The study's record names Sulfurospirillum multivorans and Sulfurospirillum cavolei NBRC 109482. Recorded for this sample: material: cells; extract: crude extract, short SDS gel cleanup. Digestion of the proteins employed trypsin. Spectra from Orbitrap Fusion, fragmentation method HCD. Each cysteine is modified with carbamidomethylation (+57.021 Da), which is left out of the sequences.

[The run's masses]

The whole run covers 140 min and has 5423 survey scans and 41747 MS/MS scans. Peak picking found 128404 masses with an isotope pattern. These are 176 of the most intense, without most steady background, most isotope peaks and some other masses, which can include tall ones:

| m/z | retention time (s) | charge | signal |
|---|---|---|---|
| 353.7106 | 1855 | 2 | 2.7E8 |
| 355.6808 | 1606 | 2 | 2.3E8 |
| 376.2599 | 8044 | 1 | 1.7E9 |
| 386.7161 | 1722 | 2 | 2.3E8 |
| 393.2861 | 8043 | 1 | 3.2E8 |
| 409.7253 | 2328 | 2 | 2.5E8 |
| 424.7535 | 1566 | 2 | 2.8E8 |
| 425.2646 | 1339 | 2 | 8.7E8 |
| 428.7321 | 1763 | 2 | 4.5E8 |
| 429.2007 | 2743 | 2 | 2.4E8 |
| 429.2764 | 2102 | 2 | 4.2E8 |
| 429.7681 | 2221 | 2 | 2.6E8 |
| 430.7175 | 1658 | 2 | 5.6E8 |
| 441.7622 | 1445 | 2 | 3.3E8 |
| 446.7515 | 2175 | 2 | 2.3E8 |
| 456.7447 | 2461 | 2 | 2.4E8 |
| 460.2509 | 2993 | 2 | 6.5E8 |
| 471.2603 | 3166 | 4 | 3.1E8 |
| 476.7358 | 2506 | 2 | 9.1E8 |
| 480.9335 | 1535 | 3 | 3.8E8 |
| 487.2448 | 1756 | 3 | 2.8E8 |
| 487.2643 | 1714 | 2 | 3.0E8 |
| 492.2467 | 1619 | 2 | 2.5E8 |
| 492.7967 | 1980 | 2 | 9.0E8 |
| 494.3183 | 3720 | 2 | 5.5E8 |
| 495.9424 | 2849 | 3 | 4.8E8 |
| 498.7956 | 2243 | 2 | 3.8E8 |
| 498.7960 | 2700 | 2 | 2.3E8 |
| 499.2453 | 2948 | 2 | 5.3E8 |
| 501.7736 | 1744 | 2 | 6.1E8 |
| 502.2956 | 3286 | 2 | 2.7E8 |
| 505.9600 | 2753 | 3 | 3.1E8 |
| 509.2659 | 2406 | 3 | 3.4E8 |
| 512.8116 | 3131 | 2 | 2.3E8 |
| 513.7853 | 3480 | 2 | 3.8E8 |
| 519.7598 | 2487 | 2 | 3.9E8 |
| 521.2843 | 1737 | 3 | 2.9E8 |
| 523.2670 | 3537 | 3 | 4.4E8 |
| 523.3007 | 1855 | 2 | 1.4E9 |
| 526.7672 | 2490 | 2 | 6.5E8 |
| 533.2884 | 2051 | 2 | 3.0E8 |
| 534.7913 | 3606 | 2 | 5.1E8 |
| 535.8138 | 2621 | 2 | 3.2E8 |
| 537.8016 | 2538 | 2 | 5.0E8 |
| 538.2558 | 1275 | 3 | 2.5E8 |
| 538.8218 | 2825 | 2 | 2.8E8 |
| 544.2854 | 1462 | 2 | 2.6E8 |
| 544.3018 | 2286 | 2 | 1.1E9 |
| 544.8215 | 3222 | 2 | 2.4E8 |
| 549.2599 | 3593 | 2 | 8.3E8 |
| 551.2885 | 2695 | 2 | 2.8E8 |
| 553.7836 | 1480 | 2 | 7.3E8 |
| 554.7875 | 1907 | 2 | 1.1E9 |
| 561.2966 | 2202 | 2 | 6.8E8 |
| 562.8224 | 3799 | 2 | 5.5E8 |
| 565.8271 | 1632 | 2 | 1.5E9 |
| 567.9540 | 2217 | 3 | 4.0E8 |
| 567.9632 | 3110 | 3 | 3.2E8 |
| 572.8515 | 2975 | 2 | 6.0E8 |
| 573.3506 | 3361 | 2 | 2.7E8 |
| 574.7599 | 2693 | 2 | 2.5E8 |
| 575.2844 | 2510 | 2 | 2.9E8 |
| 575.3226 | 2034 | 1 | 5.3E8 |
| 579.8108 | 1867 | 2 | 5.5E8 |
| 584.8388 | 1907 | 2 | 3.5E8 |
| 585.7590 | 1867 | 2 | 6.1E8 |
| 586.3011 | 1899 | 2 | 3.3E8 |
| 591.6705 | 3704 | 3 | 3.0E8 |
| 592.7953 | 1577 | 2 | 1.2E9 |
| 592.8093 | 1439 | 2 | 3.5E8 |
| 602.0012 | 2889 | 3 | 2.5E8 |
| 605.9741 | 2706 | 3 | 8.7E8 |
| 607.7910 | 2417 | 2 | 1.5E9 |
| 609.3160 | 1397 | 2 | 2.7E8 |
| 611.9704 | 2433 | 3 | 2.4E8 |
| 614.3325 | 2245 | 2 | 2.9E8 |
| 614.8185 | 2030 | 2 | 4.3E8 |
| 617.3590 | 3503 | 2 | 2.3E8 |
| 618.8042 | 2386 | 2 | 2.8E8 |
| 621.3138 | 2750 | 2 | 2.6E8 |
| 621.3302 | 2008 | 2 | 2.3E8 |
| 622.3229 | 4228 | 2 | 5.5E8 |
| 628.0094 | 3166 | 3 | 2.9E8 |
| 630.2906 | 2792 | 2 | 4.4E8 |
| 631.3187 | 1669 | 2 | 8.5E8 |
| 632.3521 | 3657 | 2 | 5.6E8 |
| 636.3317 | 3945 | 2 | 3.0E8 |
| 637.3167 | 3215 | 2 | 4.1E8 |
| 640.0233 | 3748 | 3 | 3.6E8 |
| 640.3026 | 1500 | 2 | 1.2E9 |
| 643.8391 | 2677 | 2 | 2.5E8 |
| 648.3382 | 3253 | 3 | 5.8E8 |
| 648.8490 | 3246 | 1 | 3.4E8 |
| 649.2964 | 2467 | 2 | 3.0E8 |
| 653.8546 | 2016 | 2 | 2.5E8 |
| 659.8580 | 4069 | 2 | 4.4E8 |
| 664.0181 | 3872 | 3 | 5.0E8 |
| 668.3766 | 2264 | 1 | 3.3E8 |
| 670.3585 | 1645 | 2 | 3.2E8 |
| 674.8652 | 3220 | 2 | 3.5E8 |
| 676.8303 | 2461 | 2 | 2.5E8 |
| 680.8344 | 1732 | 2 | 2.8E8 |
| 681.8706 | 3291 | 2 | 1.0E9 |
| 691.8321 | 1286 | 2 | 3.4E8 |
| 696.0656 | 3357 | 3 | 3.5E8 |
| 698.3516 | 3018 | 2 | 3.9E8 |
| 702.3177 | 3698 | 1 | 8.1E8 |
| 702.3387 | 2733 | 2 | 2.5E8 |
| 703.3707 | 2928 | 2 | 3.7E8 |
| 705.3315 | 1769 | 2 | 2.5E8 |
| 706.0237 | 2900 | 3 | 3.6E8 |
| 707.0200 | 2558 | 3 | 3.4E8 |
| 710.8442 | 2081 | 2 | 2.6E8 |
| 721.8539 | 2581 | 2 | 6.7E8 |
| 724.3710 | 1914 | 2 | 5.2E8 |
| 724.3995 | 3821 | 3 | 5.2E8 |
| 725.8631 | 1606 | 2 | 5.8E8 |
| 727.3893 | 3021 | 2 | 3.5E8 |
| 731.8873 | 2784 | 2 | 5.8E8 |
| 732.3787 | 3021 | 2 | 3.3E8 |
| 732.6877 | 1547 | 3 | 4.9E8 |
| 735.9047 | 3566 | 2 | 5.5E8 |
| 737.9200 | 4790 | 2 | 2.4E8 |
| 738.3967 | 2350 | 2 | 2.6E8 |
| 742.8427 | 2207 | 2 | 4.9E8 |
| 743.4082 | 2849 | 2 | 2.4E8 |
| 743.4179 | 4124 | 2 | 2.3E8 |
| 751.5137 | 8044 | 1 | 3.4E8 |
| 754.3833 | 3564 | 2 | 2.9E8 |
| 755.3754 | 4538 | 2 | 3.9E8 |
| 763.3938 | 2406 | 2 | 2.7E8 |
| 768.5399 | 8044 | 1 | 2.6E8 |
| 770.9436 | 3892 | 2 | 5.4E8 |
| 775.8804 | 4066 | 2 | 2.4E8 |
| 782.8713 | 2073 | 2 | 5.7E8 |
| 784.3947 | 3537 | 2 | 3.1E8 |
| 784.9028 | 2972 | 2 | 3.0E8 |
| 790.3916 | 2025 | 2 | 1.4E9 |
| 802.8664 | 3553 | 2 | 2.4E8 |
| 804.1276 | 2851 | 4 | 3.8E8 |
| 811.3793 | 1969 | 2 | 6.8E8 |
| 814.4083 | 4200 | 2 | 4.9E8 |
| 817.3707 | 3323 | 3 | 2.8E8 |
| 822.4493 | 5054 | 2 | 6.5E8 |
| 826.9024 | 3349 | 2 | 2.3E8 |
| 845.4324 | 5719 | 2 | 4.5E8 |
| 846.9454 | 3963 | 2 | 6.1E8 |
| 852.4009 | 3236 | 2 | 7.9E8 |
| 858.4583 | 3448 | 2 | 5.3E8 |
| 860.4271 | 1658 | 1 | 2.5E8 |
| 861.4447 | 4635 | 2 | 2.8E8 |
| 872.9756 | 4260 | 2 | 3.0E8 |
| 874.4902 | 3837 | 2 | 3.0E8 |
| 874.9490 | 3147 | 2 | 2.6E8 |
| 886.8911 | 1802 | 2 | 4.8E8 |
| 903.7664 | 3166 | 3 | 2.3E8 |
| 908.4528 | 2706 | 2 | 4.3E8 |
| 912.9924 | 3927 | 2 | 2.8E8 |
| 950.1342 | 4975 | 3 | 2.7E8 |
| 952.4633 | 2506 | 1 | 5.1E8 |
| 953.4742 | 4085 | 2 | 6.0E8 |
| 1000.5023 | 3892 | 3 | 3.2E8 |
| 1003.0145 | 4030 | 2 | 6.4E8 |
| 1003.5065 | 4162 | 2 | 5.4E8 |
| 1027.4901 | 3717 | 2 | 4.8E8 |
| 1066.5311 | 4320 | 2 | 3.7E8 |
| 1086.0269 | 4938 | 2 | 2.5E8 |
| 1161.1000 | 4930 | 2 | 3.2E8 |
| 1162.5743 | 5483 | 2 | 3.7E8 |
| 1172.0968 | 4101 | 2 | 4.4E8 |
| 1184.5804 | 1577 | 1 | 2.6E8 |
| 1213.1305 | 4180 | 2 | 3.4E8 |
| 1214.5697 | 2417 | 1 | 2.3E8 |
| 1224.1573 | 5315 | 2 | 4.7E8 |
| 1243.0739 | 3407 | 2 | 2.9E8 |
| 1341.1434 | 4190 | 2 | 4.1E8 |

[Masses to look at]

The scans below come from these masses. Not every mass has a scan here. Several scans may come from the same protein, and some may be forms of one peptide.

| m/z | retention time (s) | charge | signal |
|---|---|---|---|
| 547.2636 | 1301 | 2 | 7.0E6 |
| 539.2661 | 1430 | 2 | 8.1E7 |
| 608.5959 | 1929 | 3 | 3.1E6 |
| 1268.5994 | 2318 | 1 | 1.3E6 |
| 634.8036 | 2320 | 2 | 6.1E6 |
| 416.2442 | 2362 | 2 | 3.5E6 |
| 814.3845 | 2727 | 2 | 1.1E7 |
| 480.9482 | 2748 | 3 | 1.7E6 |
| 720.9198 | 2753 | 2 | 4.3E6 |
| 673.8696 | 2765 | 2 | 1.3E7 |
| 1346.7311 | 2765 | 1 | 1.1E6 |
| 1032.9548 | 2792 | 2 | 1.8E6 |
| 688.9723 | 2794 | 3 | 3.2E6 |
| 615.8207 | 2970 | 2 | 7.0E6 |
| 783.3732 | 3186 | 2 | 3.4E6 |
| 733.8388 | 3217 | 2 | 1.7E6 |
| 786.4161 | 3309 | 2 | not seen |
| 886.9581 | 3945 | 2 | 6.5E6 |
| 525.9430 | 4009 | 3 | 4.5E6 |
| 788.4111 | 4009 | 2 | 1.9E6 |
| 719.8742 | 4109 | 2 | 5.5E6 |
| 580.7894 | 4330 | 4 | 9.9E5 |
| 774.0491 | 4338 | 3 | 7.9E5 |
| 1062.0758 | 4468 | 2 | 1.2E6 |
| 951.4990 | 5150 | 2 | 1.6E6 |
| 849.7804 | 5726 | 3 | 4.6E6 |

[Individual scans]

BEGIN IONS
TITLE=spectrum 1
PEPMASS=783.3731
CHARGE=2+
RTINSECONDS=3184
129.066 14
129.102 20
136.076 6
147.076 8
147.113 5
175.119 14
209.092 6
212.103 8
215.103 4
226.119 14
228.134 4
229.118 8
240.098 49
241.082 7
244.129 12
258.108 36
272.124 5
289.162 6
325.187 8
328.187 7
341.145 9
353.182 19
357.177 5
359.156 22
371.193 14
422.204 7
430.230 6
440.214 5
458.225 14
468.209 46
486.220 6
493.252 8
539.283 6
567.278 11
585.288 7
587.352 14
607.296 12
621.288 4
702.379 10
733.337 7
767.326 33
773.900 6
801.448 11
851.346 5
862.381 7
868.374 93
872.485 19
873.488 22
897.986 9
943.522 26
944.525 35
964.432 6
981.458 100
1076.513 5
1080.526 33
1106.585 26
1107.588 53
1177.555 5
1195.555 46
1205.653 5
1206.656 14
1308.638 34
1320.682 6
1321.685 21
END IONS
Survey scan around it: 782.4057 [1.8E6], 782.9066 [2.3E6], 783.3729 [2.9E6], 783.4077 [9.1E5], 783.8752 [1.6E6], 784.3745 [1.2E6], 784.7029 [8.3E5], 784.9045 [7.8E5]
Peak identities: 175.119: y1; 289.162: y2; 493.252: y4; 607.296: y5; 767.326: y6; 868.374: y7; 981.458: y8; 1080.526: y9; 1195.555: y10; 1308.638: y11; 258.108: b2; 371.193: b3; 486.220: b4; 585.288: b5; 851.346: y7-NH3; 964.432: y8-NH3; 240.098: b2-H2O; 241.082: b2-NH3; 353.182: b3-H2O; 468.209: b4-H2O; 567.278: b5-H2O; 215.103: internal DV; 229.118: internal LD; 328.187: internal LDV; 357.177: internal QLD
Top hit: EQLDVLTCNGFNR (confidence 99%)
Apparently also in the isolation window: DKDVYAAVDLAVER (2+, m/z 782.40): 244.129: b2; 359.156: b3; 458.225: b4; 587.352: y5; 621.288: b5; 702.379: y6; 801.448: y7; 872.485: y8; 943.522: y9; 1106.585: y10; 1205.653: y11; 1320.682: y12

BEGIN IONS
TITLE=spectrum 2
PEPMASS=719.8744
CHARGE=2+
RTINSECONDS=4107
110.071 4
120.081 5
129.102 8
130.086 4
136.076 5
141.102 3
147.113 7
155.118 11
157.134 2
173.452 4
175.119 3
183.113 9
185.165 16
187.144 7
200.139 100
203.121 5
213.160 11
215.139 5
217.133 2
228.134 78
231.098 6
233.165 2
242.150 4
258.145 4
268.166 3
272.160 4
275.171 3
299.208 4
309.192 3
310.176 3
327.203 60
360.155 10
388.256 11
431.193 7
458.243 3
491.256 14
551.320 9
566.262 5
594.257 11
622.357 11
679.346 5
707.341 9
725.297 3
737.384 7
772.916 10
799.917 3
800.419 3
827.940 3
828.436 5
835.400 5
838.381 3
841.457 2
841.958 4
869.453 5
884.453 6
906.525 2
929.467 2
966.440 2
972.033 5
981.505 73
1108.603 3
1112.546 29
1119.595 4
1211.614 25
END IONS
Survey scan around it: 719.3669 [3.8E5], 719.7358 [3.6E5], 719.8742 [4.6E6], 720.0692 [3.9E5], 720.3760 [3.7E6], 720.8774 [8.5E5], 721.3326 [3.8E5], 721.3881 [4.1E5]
Peak identities: 147.113: y1; 275.171: y2; 388.256: y3; 551.320: y4; 622.357: y5; 737.384: y6; 884.453: y7; 981.505: y8; 491.256: y8 2+; 1112.546: y9; 1211.614: y10; 228.134: b2; 327.203: b3; 458.243: b4; 129.102: y1-H2O; 130.086: y1-NH3; 258.145: y2-NH3; 309.192: b3-H2O; 310.176: b3-NH3; 200.139: a2; 299.208: a3; 185.165: internal IV-CO; 213.160: internal IV; 242.150: internal LQ; 360.155: internal PFD; 431.193: internal PFDA; 594.257: internal PFDAY; 707.341: internal PFDAYL; 120.081: imm(F); 136.076: imm(Y)
Top hit: NIVMPFDAYLQK (confidence 99%)

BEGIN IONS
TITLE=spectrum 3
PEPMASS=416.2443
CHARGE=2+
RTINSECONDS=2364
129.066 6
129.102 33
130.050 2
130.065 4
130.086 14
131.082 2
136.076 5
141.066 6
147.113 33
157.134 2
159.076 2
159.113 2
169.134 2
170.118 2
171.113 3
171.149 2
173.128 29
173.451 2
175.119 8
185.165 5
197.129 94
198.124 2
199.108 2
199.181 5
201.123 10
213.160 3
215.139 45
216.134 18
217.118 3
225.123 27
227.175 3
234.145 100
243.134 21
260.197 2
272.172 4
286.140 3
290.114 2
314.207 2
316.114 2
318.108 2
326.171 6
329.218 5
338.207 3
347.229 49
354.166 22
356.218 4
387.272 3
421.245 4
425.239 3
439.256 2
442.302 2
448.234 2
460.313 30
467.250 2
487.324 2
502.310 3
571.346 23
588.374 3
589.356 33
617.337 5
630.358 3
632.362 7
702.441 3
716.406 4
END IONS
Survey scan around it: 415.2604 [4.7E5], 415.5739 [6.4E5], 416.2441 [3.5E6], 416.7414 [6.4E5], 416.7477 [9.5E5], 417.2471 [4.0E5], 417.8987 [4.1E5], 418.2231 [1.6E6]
Peak identities: 147.113: y1; 234.145: y2; 347.229: y3; 460.313: y4; 589.356: y5; 702.441: y6; 243.134: b2; 129.102: y1-H2O; 130.086: y1-NH3; 216.134: y2-H2O; 217.118: y2-NH3; 329.218: y3-H2O; 442.302: y4-H2O; 571.346: y5-H2O; 225.123: b2-H2O; 354.166: b3-H2O; 467.250: b4-H2O; 215.139: a2; 173.128: internal LS-CO; 199.181: internal LL-CO; 201.123: internal LS; 227.175: internal LL; 314.207: internal LLS; 338.207: internal LEL-H2O; 356.218: internal LEL
Top hit: ELELLSK (confidence 99%)

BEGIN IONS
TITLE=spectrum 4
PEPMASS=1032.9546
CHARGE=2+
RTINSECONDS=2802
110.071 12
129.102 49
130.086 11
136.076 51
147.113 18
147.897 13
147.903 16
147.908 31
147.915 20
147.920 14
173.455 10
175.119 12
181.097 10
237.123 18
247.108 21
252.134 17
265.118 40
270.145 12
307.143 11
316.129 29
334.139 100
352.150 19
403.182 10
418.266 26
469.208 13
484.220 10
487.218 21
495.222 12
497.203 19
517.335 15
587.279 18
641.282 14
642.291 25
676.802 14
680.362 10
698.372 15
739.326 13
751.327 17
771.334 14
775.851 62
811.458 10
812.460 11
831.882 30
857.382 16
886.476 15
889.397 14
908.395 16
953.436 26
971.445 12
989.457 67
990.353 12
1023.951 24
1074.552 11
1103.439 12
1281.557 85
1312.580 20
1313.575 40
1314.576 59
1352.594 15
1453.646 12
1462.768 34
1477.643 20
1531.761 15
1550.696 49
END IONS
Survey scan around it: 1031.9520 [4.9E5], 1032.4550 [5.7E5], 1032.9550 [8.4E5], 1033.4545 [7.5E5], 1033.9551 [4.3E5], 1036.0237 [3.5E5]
Peak identities: 147.113: y1; 307.143: y2; 642.291: y5; 771.334: y6; 908.395: y7; 1281.557: y10; 641.282: y10 2+; 1352.594: y11; 676.802: y11 2+; 1453.646: y12; 1550.696: y13; 775.851: y13 2+; 857.382: y14 2+; 265.118: b2; 352.150: b3; 129.102: y1-H2O; 130.086: y1-NH3; 247.108: b2-H2O; 334.139: b3-H2O; 497.203: b4-H2O; 237.123: a2; 1023.951: p-H2O 2+; 252.134: internal PTA-H2O; 270.145: internal PTA; 110.071: imm(H); 136.076: imm(Y)
Top hit: YTSYPTAPEFHESFTCK (confidence 98%)

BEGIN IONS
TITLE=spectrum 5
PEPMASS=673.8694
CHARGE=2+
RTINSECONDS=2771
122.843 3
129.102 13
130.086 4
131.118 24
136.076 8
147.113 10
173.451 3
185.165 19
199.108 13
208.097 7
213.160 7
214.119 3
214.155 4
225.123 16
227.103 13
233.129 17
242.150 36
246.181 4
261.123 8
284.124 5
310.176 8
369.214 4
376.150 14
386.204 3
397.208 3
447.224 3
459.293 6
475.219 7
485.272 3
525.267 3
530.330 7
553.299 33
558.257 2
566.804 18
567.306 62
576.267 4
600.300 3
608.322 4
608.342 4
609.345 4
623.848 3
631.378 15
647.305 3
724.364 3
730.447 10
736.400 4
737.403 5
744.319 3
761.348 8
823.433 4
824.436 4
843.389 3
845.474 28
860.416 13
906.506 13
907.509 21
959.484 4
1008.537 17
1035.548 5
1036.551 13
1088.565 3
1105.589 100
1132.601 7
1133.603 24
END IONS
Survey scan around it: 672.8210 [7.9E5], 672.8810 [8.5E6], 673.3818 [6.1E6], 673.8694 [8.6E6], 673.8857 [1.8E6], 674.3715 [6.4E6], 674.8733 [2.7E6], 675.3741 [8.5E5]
Peak identities: 147.113: y1; 246.181: y2; 459.293: y4; 530.330: y5; 631.378: y6; 730.447: y7; 845.474: y8; 1008.537: y9; 1105.589: y10; 553.299: y10 2+; 242.150: b2; 129.102: y1-H2O; 130.086: y1-NH3; 1088.565: y10-NH3; 608.322: y11-H2O 2+; 225.123: b2-NH3; 214.155: a2; 214.119: internal NV; 233.129: internal PY-CO; 261.123: internal PY; 376.150: internal PYD; 386.204: internal VTAN; 475.219: internal PYDV; 576.267: internal PYDVT; 647.305: internal PYDVTA; 136.076: imm(Y)
Top hit: IQPYDVTANVVK (confidence 99%)
Apparently also in the isolation window: VLPEGLQAQVYK (2+, m/z 672.88): 213.160: b2; 310.176: y2; 608.342: y5; 736.400: y6; 906.506: y8; 1035.548: y9; 1132.601: y10

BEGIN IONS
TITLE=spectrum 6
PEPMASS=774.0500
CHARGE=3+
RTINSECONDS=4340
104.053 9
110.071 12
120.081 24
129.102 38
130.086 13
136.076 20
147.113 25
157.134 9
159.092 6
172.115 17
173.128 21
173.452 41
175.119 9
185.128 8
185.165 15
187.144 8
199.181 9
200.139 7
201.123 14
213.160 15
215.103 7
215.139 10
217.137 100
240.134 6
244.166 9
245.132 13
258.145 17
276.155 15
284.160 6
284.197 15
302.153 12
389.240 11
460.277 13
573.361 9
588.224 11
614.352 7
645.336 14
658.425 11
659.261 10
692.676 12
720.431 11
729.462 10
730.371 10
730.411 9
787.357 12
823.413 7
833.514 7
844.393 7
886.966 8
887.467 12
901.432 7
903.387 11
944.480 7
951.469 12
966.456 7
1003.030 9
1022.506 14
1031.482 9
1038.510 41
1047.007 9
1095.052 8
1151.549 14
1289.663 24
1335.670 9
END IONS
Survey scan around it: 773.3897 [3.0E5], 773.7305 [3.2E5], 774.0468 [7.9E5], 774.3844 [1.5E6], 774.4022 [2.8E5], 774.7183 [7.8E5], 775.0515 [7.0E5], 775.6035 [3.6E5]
Peak identities: 147.113: y1; 276.155: y2; 389.240: y3; 460.277: y4; 573.361: y5; 720.431: y6; 833.514: y7; 1289.663: y11; 645.336: y11 2+; 886.966: y15 2+; 944.480: y16 2+; 1038.510: y18 2+; 692.676: y18 3+; 1095.052: y19 2+; 730.371: y19 3+; 245.132: b2; 302.153: b3; 903.387: b8; 1031.482: b9; 966.456: b17 2+; 129.102: y1-H2O; 130.086: y1-NH3; 258.145: y2-H2O; 217.137: a2; 157.134: internal LA-CO; 185.128: internal LA; 200.139: internal AK; 104.053: imm(M); 110.071: imm(H); 120.081: imm(F); 887.467: y15 2+ M+1
Top hit: MIGMDHFAKPDDELFLAIEK (confidence 99%)

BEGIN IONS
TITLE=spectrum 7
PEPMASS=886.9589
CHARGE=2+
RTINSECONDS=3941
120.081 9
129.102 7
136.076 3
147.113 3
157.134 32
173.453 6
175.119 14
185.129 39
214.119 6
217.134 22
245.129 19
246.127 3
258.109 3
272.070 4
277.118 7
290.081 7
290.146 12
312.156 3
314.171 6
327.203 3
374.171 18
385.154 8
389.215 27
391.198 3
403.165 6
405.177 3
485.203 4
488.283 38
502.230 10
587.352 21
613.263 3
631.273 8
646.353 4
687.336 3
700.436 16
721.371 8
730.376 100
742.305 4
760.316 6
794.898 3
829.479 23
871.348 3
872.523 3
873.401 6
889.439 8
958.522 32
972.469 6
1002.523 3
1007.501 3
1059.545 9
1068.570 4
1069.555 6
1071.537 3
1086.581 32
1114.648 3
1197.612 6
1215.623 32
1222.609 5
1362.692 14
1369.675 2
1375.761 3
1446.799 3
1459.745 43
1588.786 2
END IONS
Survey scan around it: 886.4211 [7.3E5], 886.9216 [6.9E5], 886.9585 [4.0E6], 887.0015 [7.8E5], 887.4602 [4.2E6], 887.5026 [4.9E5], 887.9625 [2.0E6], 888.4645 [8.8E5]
Peak identities: 175.119: y1; 290.146: y2; 389.215: y3; 488.283: y4; 587.352: y5; 700.436: y6; 829.479: y7; 958.522: y8; 1086.581: y9; 1215.623: y10; 1362.692: y11; 1459.745: y12; 730.376: y12 2+; 1588.786: y13; 794.898: y13 2+; 185.129: b2; 314.171: b3; 687.336: b6; 1068.570: y9-H2O; 1069.555: y9-NH3; 1197.612: y10-H2O; 721.371: y12-H2O 2+; 157.134: a2; 217.134: internal PF-CO; 245.129: internal PF; 258.109: internal EQ; 277.118: internal FE; 374.171: internal EPF; 405.177: internal FEQ; 502.230: internal PFEQ; 631.273: internal PFEQE; 760.316: internal PFEQEE; 120.081: imm(F)
Top hit: ALEPFEQEELVVVDR (confidence 99%)
Apparently also in the isolation window: ECLFYGLGADGTVGANK (2+, m/z 886.42): 147.113: y1; 290.081: b2; 403.165: b3; 646.353: y7; 889.439: y10; 1002.523: y11; 1059.545: y12; 1222.609: y13; 1369.675: y14

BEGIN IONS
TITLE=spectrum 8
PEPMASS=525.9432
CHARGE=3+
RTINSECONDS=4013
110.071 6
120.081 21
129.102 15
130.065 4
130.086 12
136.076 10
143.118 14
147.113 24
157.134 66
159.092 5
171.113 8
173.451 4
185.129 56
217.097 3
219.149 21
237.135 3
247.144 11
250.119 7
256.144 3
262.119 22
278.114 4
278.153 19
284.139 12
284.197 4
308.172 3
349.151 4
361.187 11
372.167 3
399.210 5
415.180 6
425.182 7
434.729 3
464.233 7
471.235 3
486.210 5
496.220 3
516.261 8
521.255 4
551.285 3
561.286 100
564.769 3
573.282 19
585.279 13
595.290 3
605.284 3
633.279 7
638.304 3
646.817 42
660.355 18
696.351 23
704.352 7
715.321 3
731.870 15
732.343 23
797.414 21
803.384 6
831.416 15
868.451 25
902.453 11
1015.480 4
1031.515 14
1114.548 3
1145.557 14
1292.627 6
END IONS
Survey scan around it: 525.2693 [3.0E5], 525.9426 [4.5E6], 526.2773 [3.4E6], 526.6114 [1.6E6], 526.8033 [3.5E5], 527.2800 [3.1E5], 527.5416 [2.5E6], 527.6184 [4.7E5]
Peak identities: 147.113: y1; 278.153: y2; 464.233: y3; 561.286: y4; 660.355: y5; 797.414: y6; 399.210: y6 2+; 868.451: y7; 434.729: y7 2+; 1031.515: y8; 516.261: y8 2+; 1145.557: y9; 573.282: y9 2+; 1292.627: y10; 646.817: y10 2+; 696.351: y11 2+; 731.870: y12 2+; 185.129: b2; 284.197: b3; 129.102: y1-H2O; 130.086: y1-NH3; 564.769: y9-NH3 2+; 638.304: y10-NH3 2+; 157.134: a2; 143.118: internal AV-CO; 171.113: internal AV; 219.149: internal VF-CO; 237.135: internal HV; 247.144: internal VF; 250.119: internal NY-CO; 256.144: internal PW-CO; 262.119: internal FN; 278.114: internal NY; 284.139: internal PW; 308.172: internal AHV; 349.151: internal NYA; 361.187: internal VFN; 372.167: internal YAH; 415.180: internal PWM; 425.182: internal FNY; 471.235: internal YAHV; 486.210: internal NYAH; 496.220: internal FNYA; 110.071: imm(H); 120.081: imm(F); 136.076: imm(Y); 159.092: imm(W)
Top hit: LAVFNYAHVPWMK (confidence 99%)

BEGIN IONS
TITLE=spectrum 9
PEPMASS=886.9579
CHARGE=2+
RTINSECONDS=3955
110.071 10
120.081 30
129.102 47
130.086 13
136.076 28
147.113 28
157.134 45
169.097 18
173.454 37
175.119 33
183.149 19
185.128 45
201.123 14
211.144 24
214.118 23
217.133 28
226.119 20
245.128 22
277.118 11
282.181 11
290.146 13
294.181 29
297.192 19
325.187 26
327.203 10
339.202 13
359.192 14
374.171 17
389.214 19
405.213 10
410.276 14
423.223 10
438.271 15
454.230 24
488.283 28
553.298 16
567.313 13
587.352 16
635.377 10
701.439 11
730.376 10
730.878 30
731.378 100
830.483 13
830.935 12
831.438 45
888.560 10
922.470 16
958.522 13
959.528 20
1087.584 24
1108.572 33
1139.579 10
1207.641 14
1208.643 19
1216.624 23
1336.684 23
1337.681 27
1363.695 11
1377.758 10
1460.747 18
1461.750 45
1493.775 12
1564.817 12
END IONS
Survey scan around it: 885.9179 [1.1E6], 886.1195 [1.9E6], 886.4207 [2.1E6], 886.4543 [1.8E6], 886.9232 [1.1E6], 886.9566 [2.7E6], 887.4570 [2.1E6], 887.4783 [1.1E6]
The same precursor as scan 7 and at about the same time. The peaks in common include that scan's b2, y1, y2, y3, y4, y5, y8 and y12 2+.
Peak identities: 175.119: y1; 290.146: y2; 389.214: y3; 488.283: y4; 587.352: y5; 958.522: y8; 730.376: y12 2+; 185.128: b2; 157.134: a2; 120.081: imm(F)
Top hit: ALEPFEQEELVVVDR (confidence 99%)
Apparently also in the isolation window: IPAGVEVSVNGDLVEFK (2+, m/z 886.98): 147.113: y1; 211.144: b2; 282.181: b3; 294.181: y2; 339.202: b4; 423.223: y3; 438.271: b5; 567.313: b6; 635.377: y5

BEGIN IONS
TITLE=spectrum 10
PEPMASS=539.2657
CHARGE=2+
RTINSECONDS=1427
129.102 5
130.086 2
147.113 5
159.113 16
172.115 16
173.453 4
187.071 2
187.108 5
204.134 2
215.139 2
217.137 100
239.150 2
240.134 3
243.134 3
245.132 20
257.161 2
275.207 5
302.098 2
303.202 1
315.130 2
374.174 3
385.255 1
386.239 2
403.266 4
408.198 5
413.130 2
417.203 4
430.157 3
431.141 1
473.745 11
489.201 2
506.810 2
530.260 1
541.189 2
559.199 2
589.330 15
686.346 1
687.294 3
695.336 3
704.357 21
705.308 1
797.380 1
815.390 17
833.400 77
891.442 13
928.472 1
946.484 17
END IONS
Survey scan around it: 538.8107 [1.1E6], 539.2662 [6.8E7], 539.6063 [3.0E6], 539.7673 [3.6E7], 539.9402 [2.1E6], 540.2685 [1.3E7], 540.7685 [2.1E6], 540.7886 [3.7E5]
Peak identities: 147.113: y1; 704.357: y6; 833.400: y7; 417.203: y7 2+; 946.484: y8; 473.745: y8 2+; 245.132: b2; 374.174: b3; 129.102: y1-H2O; 130.086: y1-NH3; 257.161: y2-H2O; 686.346: y6-H2O; 815.390: y7-H2O; 408.198: y7-H2O 2+; 928.472: y8-H2O; 217.137: a2; 530.260: p-H2O 2+; 215.139: internal LE-CO; 243.134: internal LE
Top hit: MLETAEQQK (confidence 99%)

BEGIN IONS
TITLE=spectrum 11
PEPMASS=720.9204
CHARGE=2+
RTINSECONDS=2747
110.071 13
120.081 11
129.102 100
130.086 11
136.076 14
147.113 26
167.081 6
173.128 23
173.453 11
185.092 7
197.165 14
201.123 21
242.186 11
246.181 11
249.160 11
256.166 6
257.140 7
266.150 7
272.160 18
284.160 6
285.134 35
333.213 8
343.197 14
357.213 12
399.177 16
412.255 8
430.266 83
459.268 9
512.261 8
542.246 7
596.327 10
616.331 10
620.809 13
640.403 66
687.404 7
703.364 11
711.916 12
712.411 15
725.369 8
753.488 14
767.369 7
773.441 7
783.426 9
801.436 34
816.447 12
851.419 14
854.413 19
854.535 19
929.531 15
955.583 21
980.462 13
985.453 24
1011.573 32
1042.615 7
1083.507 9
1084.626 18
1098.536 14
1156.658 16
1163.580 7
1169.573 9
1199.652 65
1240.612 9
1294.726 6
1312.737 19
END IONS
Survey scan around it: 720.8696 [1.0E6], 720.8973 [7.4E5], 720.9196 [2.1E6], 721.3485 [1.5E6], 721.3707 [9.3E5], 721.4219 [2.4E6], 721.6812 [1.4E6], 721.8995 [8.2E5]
Peak identities: 147.113: y1; 246.181: y2; 333.213: y3; 430.266: y4; 640.403: y6; 753.488: y7; 854.535: y8; 955.583: y9; 1084.626: y10; 1199.652: y11; 1312.737: y12; 242.186: b2; 357.213: b3; 801.436: b7; 1011.573: b9; 1294.726: b12; 129.102: y1-H2O; 130.086: y1-NH3; 412.255: y4-H2O; 783.426: b7-H2O; 773.441: a7; 711.916: p-H2O 2+; 712.411: p-NH3 2+; 167.081: internal PS-H2O; 185.092: internal PS; 266.150: internal PSV-H2O; 284.160: internal PSV
Top hit: KIDETTLPLPSVK (confidence 99%)
Apparently also in the isolation window: DTTAHIQTTNVETTEELMK (3+, m/z 721.35): 767.369: b7; 851.419: y7; 980.462: y8; 1083.507: b10

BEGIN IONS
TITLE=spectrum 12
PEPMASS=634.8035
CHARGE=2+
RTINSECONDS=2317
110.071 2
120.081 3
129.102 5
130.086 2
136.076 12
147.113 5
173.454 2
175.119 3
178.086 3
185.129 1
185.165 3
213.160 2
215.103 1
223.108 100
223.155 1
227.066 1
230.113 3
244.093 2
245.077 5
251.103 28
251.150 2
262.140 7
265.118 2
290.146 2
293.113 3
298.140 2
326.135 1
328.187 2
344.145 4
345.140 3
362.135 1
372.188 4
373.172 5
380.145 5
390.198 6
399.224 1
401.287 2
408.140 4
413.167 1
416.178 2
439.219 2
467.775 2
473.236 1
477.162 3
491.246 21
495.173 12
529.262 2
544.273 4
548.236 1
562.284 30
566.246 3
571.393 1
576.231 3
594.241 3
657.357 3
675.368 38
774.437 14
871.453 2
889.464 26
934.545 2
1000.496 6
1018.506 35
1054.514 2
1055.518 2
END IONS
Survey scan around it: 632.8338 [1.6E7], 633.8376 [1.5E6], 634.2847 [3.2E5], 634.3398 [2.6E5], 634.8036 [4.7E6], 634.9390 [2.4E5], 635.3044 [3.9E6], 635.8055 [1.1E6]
Peak identities: 147.113: y1; 262.140: y2; 390.198: y3; 491.246: y4; 562.284: y5; 675.368: y6; 774.437: y7; 889.464: y8; 1018.506: y9; 251.103: b2; 380.145: b3; 495.173: b4; 594.241: b5; 129.102: y1-H2O; 130.086: y1-NH3; 372.188: y3-H2O; 373.172: y3-NH3; 473.236: y4-H2O; 544.273: y5-H2O; 657.357: y6-H2O; 871.453: y8-H2O; 1000.496: y9-H2O; 362.135: b3-H2O; 477.162: b4-H2O; 576.231: b5-H2O; 223.108: a2; 566.246: a5; 185.129: internal LA; 185.165: internal VL-CO; 213.160: internal VL; 215.103: internal DV; 227.066: internal ED-H2O; 230.113: internal TQ; 244.093: internal QD; 245.077: internal ED; 265.118: internal YE-CO; 293.113: internal YE; 326.135: internal EDV-H2O; 328.187: internal DVL; 344.145: internal EDV; 345.140: internal TQD; 399.224: internal DVLA; 408.140: internal YED; 416.178: internal ATQD; 136.076: imm(Y)
Top hit: SYEDVLATQDK (confidence 99%)

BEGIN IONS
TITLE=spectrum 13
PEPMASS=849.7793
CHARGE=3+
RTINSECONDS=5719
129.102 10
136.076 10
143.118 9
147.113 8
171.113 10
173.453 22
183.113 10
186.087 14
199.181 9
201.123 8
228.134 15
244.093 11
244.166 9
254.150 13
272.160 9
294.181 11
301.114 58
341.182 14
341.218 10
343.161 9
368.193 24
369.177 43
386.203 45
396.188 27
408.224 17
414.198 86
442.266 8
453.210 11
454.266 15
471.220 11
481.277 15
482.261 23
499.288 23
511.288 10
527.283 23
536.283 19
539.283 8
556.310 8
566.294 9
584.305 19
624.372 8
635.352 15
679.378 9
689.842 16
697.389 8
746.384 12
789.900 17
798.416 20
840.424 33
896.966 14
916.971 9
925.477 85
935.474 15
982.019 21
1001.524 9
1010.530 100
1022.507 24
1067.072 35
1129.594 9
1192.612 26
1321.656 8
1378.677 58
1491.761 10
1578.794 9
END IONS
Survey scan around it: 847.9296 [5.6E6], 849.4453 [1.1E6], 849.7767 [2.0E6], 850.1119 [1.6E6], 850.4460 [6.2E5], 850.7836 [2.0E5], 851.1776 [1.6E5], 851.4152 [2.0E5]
Peak identities: 147.113: y1; 294.181: y2; 408.224: y3; 536.283: y4; 635.352: y5; 798.416: y6; 935.474: y7; 1022.507: y8; 1192.612: y10; 1321.656: y11; 1378.677: y12; 689.842: y12 2+; 1491.761: y13; 746.384: y13 2+; 1578.794: y14; 789.900: y14 2+; 840.424: y15 2+; 896.966: y16 2+; 925.477: y17 2+; 982.019: y18 2+; 1010.530: y19 2+; 1067.072: y20 2+; 186.087: b3; 301.114: b4; 414.198: b5; 527.283: b6; 584.305: b7; 697.389: b8; 129.102: y1-H2O; 916.971: y17-NH3 2+; 1001.524: y19-H2O 2+; 396.188: b5-H2O; 566.294: b7-H2O; 679.378: b8-H2O; 386.203: a5; 499.288: a6; 556.310: a7; 143.118: internal IG-CO; 171.113: internal IG; 183.113: internal SI-H2O; 201.123: internal SI; 228.134: internal VQ; 244.093: internal GAD; 254.150: internal GLT-H2O; 272.160: internal GLT; 341.218: internal IGIG; 136.076: imm(Y)
Top hit: GGADLIGIGLTSIGEGLSHYVQNFK isolated at M+1 (confidence 99%)

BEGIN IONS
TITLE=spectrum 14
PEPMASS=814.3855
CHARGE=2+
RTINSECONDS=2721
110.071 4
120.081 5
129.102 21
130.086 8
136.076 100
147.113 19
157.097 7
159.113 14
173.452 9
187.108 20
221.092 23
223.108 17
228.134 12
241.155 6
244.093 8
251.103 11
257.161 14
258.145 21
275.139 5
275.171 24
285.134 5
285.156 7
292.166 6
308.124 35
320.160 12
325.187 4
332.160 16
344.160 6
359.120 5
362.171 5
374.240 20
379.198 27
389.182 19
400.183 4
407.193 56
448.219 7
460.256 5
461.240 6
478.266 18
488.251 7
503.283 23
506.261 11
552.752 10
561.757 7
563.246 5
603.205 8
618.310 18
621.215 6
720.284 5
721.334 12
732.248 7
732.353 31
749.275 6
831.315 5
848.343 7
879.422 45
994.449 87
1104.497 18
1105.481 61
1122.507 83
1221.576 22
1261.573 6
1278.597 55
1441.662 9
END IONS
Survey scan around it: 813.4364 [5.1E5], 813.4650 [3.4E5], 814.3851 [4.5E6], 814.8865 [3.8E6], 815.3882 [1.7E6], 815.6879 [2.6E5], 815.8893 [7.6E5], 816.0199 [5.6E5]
Peak identities: 147.113: y1; 275.171: y2; 374.240: y3; 503.283: y4; 618.310: y5; 732.353: y6; 879.422: y7; 994.449: y8; 1122.507: y9; 561.757: y9 2+; 1221.576: y10; 1278.597: y11; 1441.662: y12; 721.334: y12 2+; 187.108: b2; 407.193: b4; 506.261: b5; 129.102: y1-H2O; 130.086: y1-NH3; 257.161: y2-H2O; 258.145: y2-NH3; 1104.497: y9-H2O; 1105.481: y9-NH3; 552.752: y9-H2O 2+; 1261.573: y11-NH3; 332.160: b3-H2O; 389.182: b4-H2O; 488.251: b5-H2O; 159.113: a2; 379.198: a4; 478.266: a5; 157.097: internal GV; 221.092: internal YG; 223.108: internal SY-CO; 228.134: internal VQ; 244.093: internal QD; 251.103: internal SY; 285.156: internal GVQ; 308.124: internal SYG; 320.160: internal YGV; 359.120: internal NDE; 400.183: internal GVQD; 448.219: internal YGVQ; 120.081: imm(F); 136.076: imm(Y)
Top hit: VSYGVQDFNDEVQK (confidence 99%)

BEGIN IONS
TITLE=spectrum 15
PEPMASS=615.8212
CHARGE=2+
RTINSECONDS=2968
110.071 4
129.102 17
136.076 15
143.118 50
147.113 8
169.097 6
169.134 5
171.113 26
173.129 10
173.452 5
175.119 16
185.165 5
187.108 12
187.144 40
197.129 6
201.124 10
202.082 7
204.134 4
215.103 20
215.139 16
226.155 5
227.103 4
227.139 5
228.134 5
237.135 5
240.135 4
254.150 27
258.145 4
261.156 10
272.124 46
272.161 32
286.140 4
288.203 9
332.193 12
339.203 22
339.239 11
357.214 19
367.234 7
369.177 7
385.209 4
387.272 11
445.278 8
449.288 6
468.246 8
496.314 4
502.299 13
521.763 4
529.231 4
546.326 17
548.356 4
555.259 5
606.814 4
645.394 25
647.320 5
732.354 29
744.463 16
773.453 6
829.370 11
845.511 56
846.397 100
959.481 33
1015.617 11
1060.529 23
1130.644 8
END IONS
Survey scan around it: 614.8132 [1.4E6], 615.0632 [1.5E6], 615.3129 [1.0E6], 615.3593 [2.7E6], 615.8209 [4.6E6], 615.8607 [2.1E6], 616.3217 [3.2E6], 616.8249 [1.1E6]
Peak identities: 175.119: y1; 288.203: y2; 387.272: y3; 502.299: y4; 732.354: y6; 846.397: y7; 959.481: y8; 1060.529: y9; 171.113: b2; 272.161: b3; 829.370: y7-NH3; 521.763: y9-H2O 2+; 254.150: b3-H2O; 367.234: b4-H2O; 143.118: a2; 606.814: p-H2O 2+; 187.144: internal LT-CO; 197.129: internal LT-H2O; 215.139: internal LT; 228.134: internal LN
Top hit: GLTLNDDDVLR (confidence 99%)
Apparently also in the isolation window: VDGITVVTLANK (2+, m/z 615.36): 147.113: y1; 215.103: b2; 261.156: y2; 272.124: b3; 332.193: y3; 385.209: b4; 445.278: y4; 546.326: y5; 645.394: y6; 744.463: y7; 845.511: y8; 1015.617: y10; 1130.644: y11

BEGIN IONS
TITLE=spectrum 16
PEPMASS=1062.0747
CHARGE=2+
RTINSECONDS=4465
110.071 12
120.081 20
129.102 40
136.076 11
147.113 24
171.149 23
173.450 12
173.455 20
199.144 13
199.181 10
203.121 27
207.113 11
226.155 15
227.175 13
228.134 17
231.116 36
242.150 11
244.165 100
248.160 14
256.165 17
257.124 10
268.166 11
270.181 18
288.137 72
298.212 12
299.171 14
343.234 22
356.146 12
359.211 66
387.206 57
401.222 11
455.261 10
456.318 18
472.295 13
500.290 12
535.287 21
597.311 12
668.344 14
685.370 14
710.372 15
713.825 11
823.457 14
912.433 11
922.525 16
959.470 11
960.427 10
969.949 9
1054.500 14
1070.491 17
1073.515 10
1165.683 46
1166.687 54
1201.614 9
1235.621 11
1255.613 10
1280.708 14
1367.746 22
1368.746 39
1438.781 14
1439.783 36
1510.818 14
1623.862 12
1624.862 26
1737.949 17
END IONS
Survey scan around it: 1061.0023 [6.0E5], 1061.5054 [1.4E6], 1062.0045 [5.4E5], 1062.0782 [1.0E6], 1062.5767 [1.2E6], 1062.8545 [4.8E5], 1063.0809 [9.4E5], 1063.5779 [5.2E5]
Peak identities: 147.113: y1; 244.165: y2; 343.234: y3; 456.318: y4; 1165.683: y10; 1280.708: y11; 1367.746: y12; 1438.781: y13; 1623.862: y15; 231.116: b2; 288.137: b3; 387.206: b4; 500.290: b5; 685.370: b7; 129.102: y1-H2O; 226.155: y2-H2O; 597.311: b6-NH3; 668.344: b7-NH3; 203.121: a2; 359.211: a4; 472.295: a5; 256.165: internal VGV; 257.124: internal NAA; 270.181: internal GVI; 299.171: internal INA; 356.146: internal PEE; 710.372: internal PEEIQI; 1166.687: y10 M+1
Top hit: MVGVINAASDPEEIQILVPK (confidence 99%)

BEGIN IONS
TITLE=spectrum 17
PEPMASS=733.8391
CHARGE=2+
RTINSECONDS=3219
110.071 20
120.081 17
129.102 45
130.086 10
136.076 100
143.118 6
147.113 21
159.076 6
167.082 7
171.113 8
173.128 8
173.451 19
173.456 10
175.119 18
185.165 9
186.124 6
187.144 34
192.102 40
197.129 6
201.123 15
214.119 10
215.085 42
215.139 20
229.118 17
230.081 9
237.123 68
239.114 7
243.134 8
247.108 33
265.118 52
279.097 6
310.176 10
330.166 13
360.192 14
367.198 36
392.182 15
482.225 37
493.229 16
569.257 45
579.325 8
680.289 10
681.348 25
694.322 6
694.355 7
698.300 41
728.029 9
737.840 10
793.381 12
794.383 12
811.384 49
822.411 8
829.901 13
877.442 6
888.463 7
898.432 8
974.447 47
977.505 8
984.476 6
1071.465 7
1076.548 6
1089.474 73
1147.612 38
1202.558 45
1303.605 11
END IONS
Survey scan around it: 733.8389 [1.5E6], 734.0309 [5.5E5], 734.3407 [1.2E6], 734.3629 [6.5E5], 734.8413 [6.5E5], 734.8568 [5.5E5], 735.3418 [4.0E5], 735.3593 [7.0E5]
Peak identities: 147.113: y1; 310.176: y2; 367.198: y3; 482.225: y4; 569.257: y5; 698.300: y6; 811.384: y7; 974.447: y8; 1089.474: y9; 1202.558: y10; 1303.605: y11; 265.118: b2; 493.229: b4; 129.102: y1-H2O; 130.086: y1-NH3; 680.289: y6-H2O; 1071.465: y9-H2O; 247.108: b2-H2O; 360.192: b3-H2O; 237.123: a2; 187.144: internal TI-CO; 197.129: internal TI-H2O; 201.123: internal ID-CO; 215.139: internal TI; 229.118: internal ID; 243.134: internal LE; 279.097: internal DY; 330.166: internal TID; 392.182: internal IDY; 136.076: imm(Y)
Top hit: YTIDYLESN(deam)GYK (confidence 99%)

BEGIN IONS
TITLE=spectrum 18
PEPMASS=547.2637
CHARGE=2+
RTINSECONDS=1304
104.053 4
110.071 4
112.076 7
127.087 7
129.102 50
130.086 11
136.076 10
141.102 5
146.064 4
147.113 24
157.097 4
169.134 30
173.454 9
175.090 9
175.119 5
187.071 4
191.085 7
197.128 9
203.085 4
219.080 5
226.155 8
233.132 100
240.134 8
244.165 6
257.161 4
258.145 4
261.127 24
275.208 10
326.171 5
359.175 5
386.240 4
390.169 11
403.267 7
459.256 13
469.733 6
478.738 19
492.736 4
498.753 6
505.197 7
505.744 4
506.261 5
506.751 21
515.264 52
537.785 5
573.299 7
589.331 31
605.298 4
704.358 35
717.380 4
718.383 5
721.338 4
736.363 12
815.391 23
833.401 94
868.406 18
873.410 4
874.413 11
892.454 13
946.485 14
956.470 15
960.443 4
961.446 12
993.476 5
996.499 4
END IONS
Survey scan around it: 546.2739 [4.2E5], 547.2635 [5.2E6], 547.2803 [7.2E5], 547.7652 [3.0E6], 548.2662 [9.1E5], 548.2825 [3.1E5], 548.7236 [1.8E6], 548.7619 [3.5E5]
Relative to scan 10, the neutral mass is about 16.00 Da heavier. Shared peaks include scan 10's y1, y6, y7 and y8. Shifted by that mass: scan 10's b2 to 261.127, b3 to 390.169.
Peak identities: 147.113: y1; 704.358: y6; 833.401: y7; 946.485: y8; 261.127: b2; 390.169: b3; 129.102: y1-H2O; 130.086: y1-NH3; 257.161: y2-H2O; 258.145: y2-NH3; 815.391: y7-H2O; 197.128: b2-CH4SO; 326.171: b3-CH4SO; 233.132: a2; 515.264: p-CH4SO 2+; 104.053: imm(M)
Top hit: M(ox)LETAEQQK (confidence 99%)

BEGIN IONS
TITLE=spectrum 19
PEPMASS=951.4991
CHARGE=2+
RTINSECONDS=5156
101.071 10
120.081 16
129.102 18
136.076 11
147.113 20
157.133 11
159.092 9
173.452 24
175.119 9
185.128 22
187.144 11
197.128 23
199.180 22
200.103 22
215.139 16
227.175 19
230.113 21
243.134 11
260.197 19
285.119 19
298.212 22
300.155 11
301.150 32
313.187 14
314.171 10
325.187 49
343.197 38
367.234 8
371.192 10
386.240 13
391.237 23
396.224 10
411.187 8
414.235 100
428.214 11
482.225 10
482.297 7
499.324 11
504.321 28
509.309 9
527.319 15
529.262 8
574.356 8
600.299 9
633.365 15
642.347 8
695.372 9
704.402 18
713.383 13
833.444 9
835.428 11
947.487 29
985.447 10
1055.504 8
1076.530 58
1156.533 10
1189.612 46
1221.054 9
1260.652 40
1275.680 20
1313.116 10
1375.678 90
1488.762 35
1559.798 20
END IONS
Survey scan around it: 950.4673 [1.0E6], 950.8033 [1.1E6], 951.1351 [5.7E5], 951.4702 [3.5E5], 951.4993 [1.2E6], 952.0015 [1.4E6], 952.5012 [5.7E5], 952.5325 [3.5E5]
Peak identities: 147.113: y1; 260.197: y2; 391.237: y3; 504.321: y4; 633.365: y5; 704.402: y6; 833.444: y7; 947.487: y8; 1076.530: y9; 1189.612: y10; 1260.652: y11; 1375.678: y12; 1488.762: y13; 1559.798: y14; 215.139: b2; 343.197: b3; 414.235: b4; 527.319: b5; 642.347: b6; 713.383: b7; 129.102: y1-H2O; 835.428: y15-H2O 2+; 197.128: b2-H2O; 325.187: b3-H2O; 396.224: b4-H2O; 509.309: b5-H2O; 695.372: b7-H2O; 187.144: a2; 386.240: a4; 499.324: a5; 157.133: internal AI-CO; 185.128: internal AI; 200.103: internal QA; 230.113: internal TQ; 243.134: internal LE; 300.155: internal AID; 301.150: internal TQA; 313.187: internal QAI; 314.171: internal ALE; 371.192: internal AIDA; 428.214: internal QAID; 101.071: imm(Q)
Top hit: LTQAIDALENEAELMLK (confidence 99%)

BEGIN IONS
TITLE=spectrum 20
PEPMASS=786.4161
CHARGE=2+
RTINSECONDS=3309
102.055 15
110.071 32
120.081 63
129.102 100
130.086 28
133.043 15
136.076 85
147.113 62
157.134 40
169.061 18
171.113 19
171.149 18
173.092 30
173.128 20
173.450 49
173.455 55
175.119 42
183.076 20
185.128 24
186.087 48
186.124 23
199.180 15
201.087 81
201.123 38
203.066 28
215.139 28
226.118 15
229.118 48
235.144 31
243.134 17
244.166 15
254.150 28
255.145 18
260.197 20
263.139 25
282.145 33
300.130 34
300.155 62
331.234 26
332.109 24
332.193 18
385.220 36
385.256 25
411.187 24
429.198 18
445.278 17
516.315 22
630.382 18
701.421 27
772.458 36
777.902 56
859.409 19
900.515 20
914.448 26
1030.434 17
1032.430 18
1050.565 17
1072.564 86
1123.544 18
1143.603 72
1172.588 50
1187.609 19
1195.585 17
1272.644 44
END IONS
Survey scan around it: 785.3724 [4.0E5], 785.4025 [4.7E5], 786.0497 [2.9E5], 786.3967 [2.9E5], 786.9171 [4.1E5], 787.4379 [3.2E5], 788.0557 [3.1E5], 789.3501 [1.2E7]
Peak identities: 175.119: y1; 385.256: y3; 1187.609: y11; 385.220: b3; 255.145: y2-NH3; 429.198: b8-NH3 2+; 777.902: p-NH3 2+; 102.055: imm(E)
Top hit: RLDAAMSEALELPR (confidence 30%)

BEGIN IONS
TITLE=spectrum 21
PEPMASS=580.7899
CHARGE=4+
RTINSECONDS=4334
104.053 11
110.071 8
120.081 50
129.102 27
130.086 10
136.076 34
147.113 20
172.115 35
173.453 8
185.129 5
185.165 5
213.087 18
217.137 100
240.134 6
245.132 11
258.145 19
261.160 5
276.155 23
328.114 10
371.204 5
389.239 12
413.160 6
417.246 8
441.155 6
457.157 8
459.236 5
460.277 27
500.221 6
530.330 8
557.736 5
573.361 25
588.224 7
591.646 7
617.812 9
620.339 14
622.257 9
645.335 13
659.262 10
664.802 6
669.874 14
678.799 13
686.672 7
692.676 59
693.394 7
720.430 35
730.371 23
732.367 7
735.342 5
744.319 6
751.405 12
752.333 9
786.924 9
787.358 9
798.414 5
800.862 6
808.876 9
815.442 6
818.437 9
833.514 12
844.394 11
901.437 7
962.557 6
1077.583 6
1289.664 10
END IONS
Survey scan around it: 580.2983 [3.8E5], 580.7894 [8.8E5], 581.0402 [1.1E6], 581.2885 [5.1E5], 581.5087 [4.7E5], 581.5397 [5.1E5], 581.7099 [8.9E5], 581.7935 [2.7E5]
The same neutral mass as scan 6, at another charge and at about the same time. Shared peaks include scan 6's y4, y5, y6, y7, y11, y11 2+, y18 3+ and y19 3+.
Peak identities: 147.113: y1; 276.155: y2; 389.239: y3; 460.277: y4; 573.361: y5; 720.430: y6; 833.514: y7; 962.557: y8; 1077.583: y9; 1289.664: y11; 645.335: y11 2+; 818.437: y14 2+; 591.646: y15 3+; 692.676: y18 3+; 730.371: y19 3+; 245.132: b2; 744.319: b13 2+; 800.862: b14 2+; 129.102: y1-H2O; 130.086: y1-NH3; 258.145: y2-H2O; 217.137: a2; 185.129: internal LA; 213.087: internal PD; 261.160: internal LF; 328.114: internal PDD; 441.155: internal GMDH; 457.157: internal PDDE; 104.053: imm(M); 110.071: imm(H); 120.081: imm(F)
Top hit: MIGMDHFAKPDDELFLAIEK (confidence 99%)

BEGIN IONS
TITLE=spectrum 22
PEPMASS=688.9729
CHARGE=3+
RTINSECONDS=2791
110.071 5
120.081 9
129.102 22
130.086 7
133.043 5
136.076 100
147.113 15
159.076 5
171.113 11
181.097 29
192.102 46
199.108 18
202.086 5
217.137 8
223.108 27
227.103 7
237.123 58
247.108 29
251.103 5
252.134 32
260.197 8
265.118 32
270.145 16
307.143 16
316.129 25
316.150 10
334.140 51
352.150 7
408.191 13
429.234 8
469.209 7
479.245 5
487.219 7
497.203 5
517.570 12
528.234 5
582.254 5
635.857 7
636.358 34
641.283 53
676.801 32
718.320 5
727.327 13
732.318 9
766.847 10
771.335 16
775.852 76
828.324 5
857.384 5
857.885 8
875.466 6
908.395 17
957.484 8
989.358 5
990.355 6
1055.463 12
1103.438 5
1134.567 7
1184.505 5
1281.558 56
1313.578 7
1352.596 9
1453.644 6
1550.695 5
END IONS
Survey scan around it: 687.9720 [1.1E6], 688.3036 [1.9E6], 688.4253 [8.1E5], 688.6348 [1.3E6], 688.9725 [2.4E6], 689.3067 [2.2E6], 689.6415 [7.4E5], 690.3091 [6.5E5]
The same neutral mass as scan 4, at another charge and at about the same time. Recurring here: that scan's y10, y10 2+, y11, y11 2+, y12, y13, y13 2+ and y14 2+.
Peak identities: 147.113: y1; 307.143: y2; 408.191: y3; 771.335: y6; 908.395: y7; 1055.463: y8; 528.234: y8 2+; 1184.505: y9; 1281.558: y10; 641.283: y10 2+; 1352.596: y11; 676.801: y11 2+; 1453.644: y12; 727.327: y12 2+; 1550.695: y13; 775.852: y13 2+; 857.384: y14 2+; 265.118: b2; 352.150: b3; 129.102: y1-H2O; 130.086: y1-NH3; 718.320: y12-H2O 2+; 766.847: y13-H2O 2+; 247.108: b2-H2O; 334.140: b3-H2O; 497.203: b4-H2O; 237.123: a2; 171.113: internal PT-CO; 181.097: internal PT-H2O; 199.108: internal PT; 223.108: internal SY-CO; 227.103: internal PE; 251.103: internal SY; 252.134: internal PTA-H2O; 270.145: internal PTA; 110.071: imm(H); 120.081: imm(F); 133.043: imm(C(cam)); 136.076: imm(Y); 857.885: y14 2+ M+1
Top hit: YTSYPTAPEFHESFTCK (confidence 99%)

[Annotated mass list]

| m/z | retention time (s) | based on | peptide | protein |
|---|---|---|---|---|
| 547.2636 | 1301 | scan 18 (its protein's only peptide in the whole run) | M(ox)LETAEQQK | Transposase, integrase subunit (A0AA86APC5) (rests on one peptide) |
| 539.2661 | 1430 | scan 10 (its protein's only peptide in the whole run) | MLETAEQQK | Transposase, integrase subunit (A0AA86APC5) (rests on one peptide) |
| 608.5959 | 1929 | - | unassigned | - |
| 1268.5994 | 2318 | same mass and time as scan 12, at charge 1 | SYEDVLATQDK | hemN |
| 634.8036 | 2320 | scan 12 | SYEDVLATQDK | hemN |
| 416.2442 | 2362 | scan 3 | ELELLSK | hemN |
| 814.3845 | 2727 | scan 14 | VSYGVQDFNDEVQK | hemN |
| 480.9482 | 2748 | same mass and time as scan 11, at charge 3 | KIDETTLPLPSVK | hemN |
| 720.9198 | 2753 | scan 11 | KIDETTLPLPSVK | hemN |
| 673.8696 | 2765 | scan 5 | IQPYDVTANVVK | hemN |
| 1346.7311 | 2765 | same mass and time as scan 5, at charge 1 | IQPYDVTANVVK | hemN |
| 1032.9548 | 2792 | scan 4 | YTSYPTAPEFHESFTCK | hemN |
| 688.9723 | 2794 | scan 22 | YTSYPTAPEFHESFTCK | hemN |
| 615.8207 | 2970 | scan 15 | GLTLNDDDVLR | hemN |
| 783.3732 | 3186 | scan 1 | EQLDVLTCNGFNR | hemN |
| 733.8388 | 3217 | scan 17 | YTIDYLESN(deam)GYK | hemN |
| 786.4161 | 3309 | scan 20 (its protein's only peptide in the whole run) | RLDAAMSEALELPR (only a guess) | Pseudouridine synthase (A0AA86AJZ8), if the peptide is right (rests on one peptide) |
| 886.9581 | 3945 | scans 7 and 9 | ALEPFEQEELVVVDR | hemN |
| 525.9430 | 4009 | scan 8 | LAVFNYAHVPWMK | hemN |
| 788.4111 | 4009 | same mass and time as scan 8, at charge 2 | LAVFNYAHVPWMK | hemN |
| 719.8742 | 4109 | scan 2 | NIVMPFDAYLQK | hemN |
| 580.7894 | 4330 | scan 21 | MIGMDHFAKPDDELFLAIEK | hemN |
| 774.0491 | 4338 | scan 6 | MIGMDHFAKPDDELFLAIEK | hemN |
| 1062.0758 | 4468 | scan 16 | MVGVINAASDPEEIQILVPK | NFACT RNA-binding domain-containing protein (A0AA86AQA4) |
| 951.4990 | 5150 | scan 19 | LTQAIDALENEAELMLK | NFACT RNA-binding domain-containing protein (A0AA86AQA4) |
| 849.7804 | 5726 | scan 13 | GGADLIGIGLTSIGEGLSHYVQNFK isolated at M+1 | hemN |

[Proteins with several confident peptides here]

- Scans 1, 2, 3, 4, 5, 6, 7, 8, 9, 11, 12, 13, 14, 15, 17, 21 and 22: 14 peptides of Coproporphyrinogen-III oxidase (hemN, A0AA86AJH3). These scans cover residues 17-44, 87-93, 151-177, 182-193, 234-246, 251-263, 269-300, 314-338, 357-367, 403-417 and 434-445 of its 457 residues.
- Scans 16 and 19: 2 peptides of NFACT RNA-binding domain-containing protein (SMUL_3218, A0AA86AQA4). These scans cover residues 204-220 and 305-324 of its 444 residues.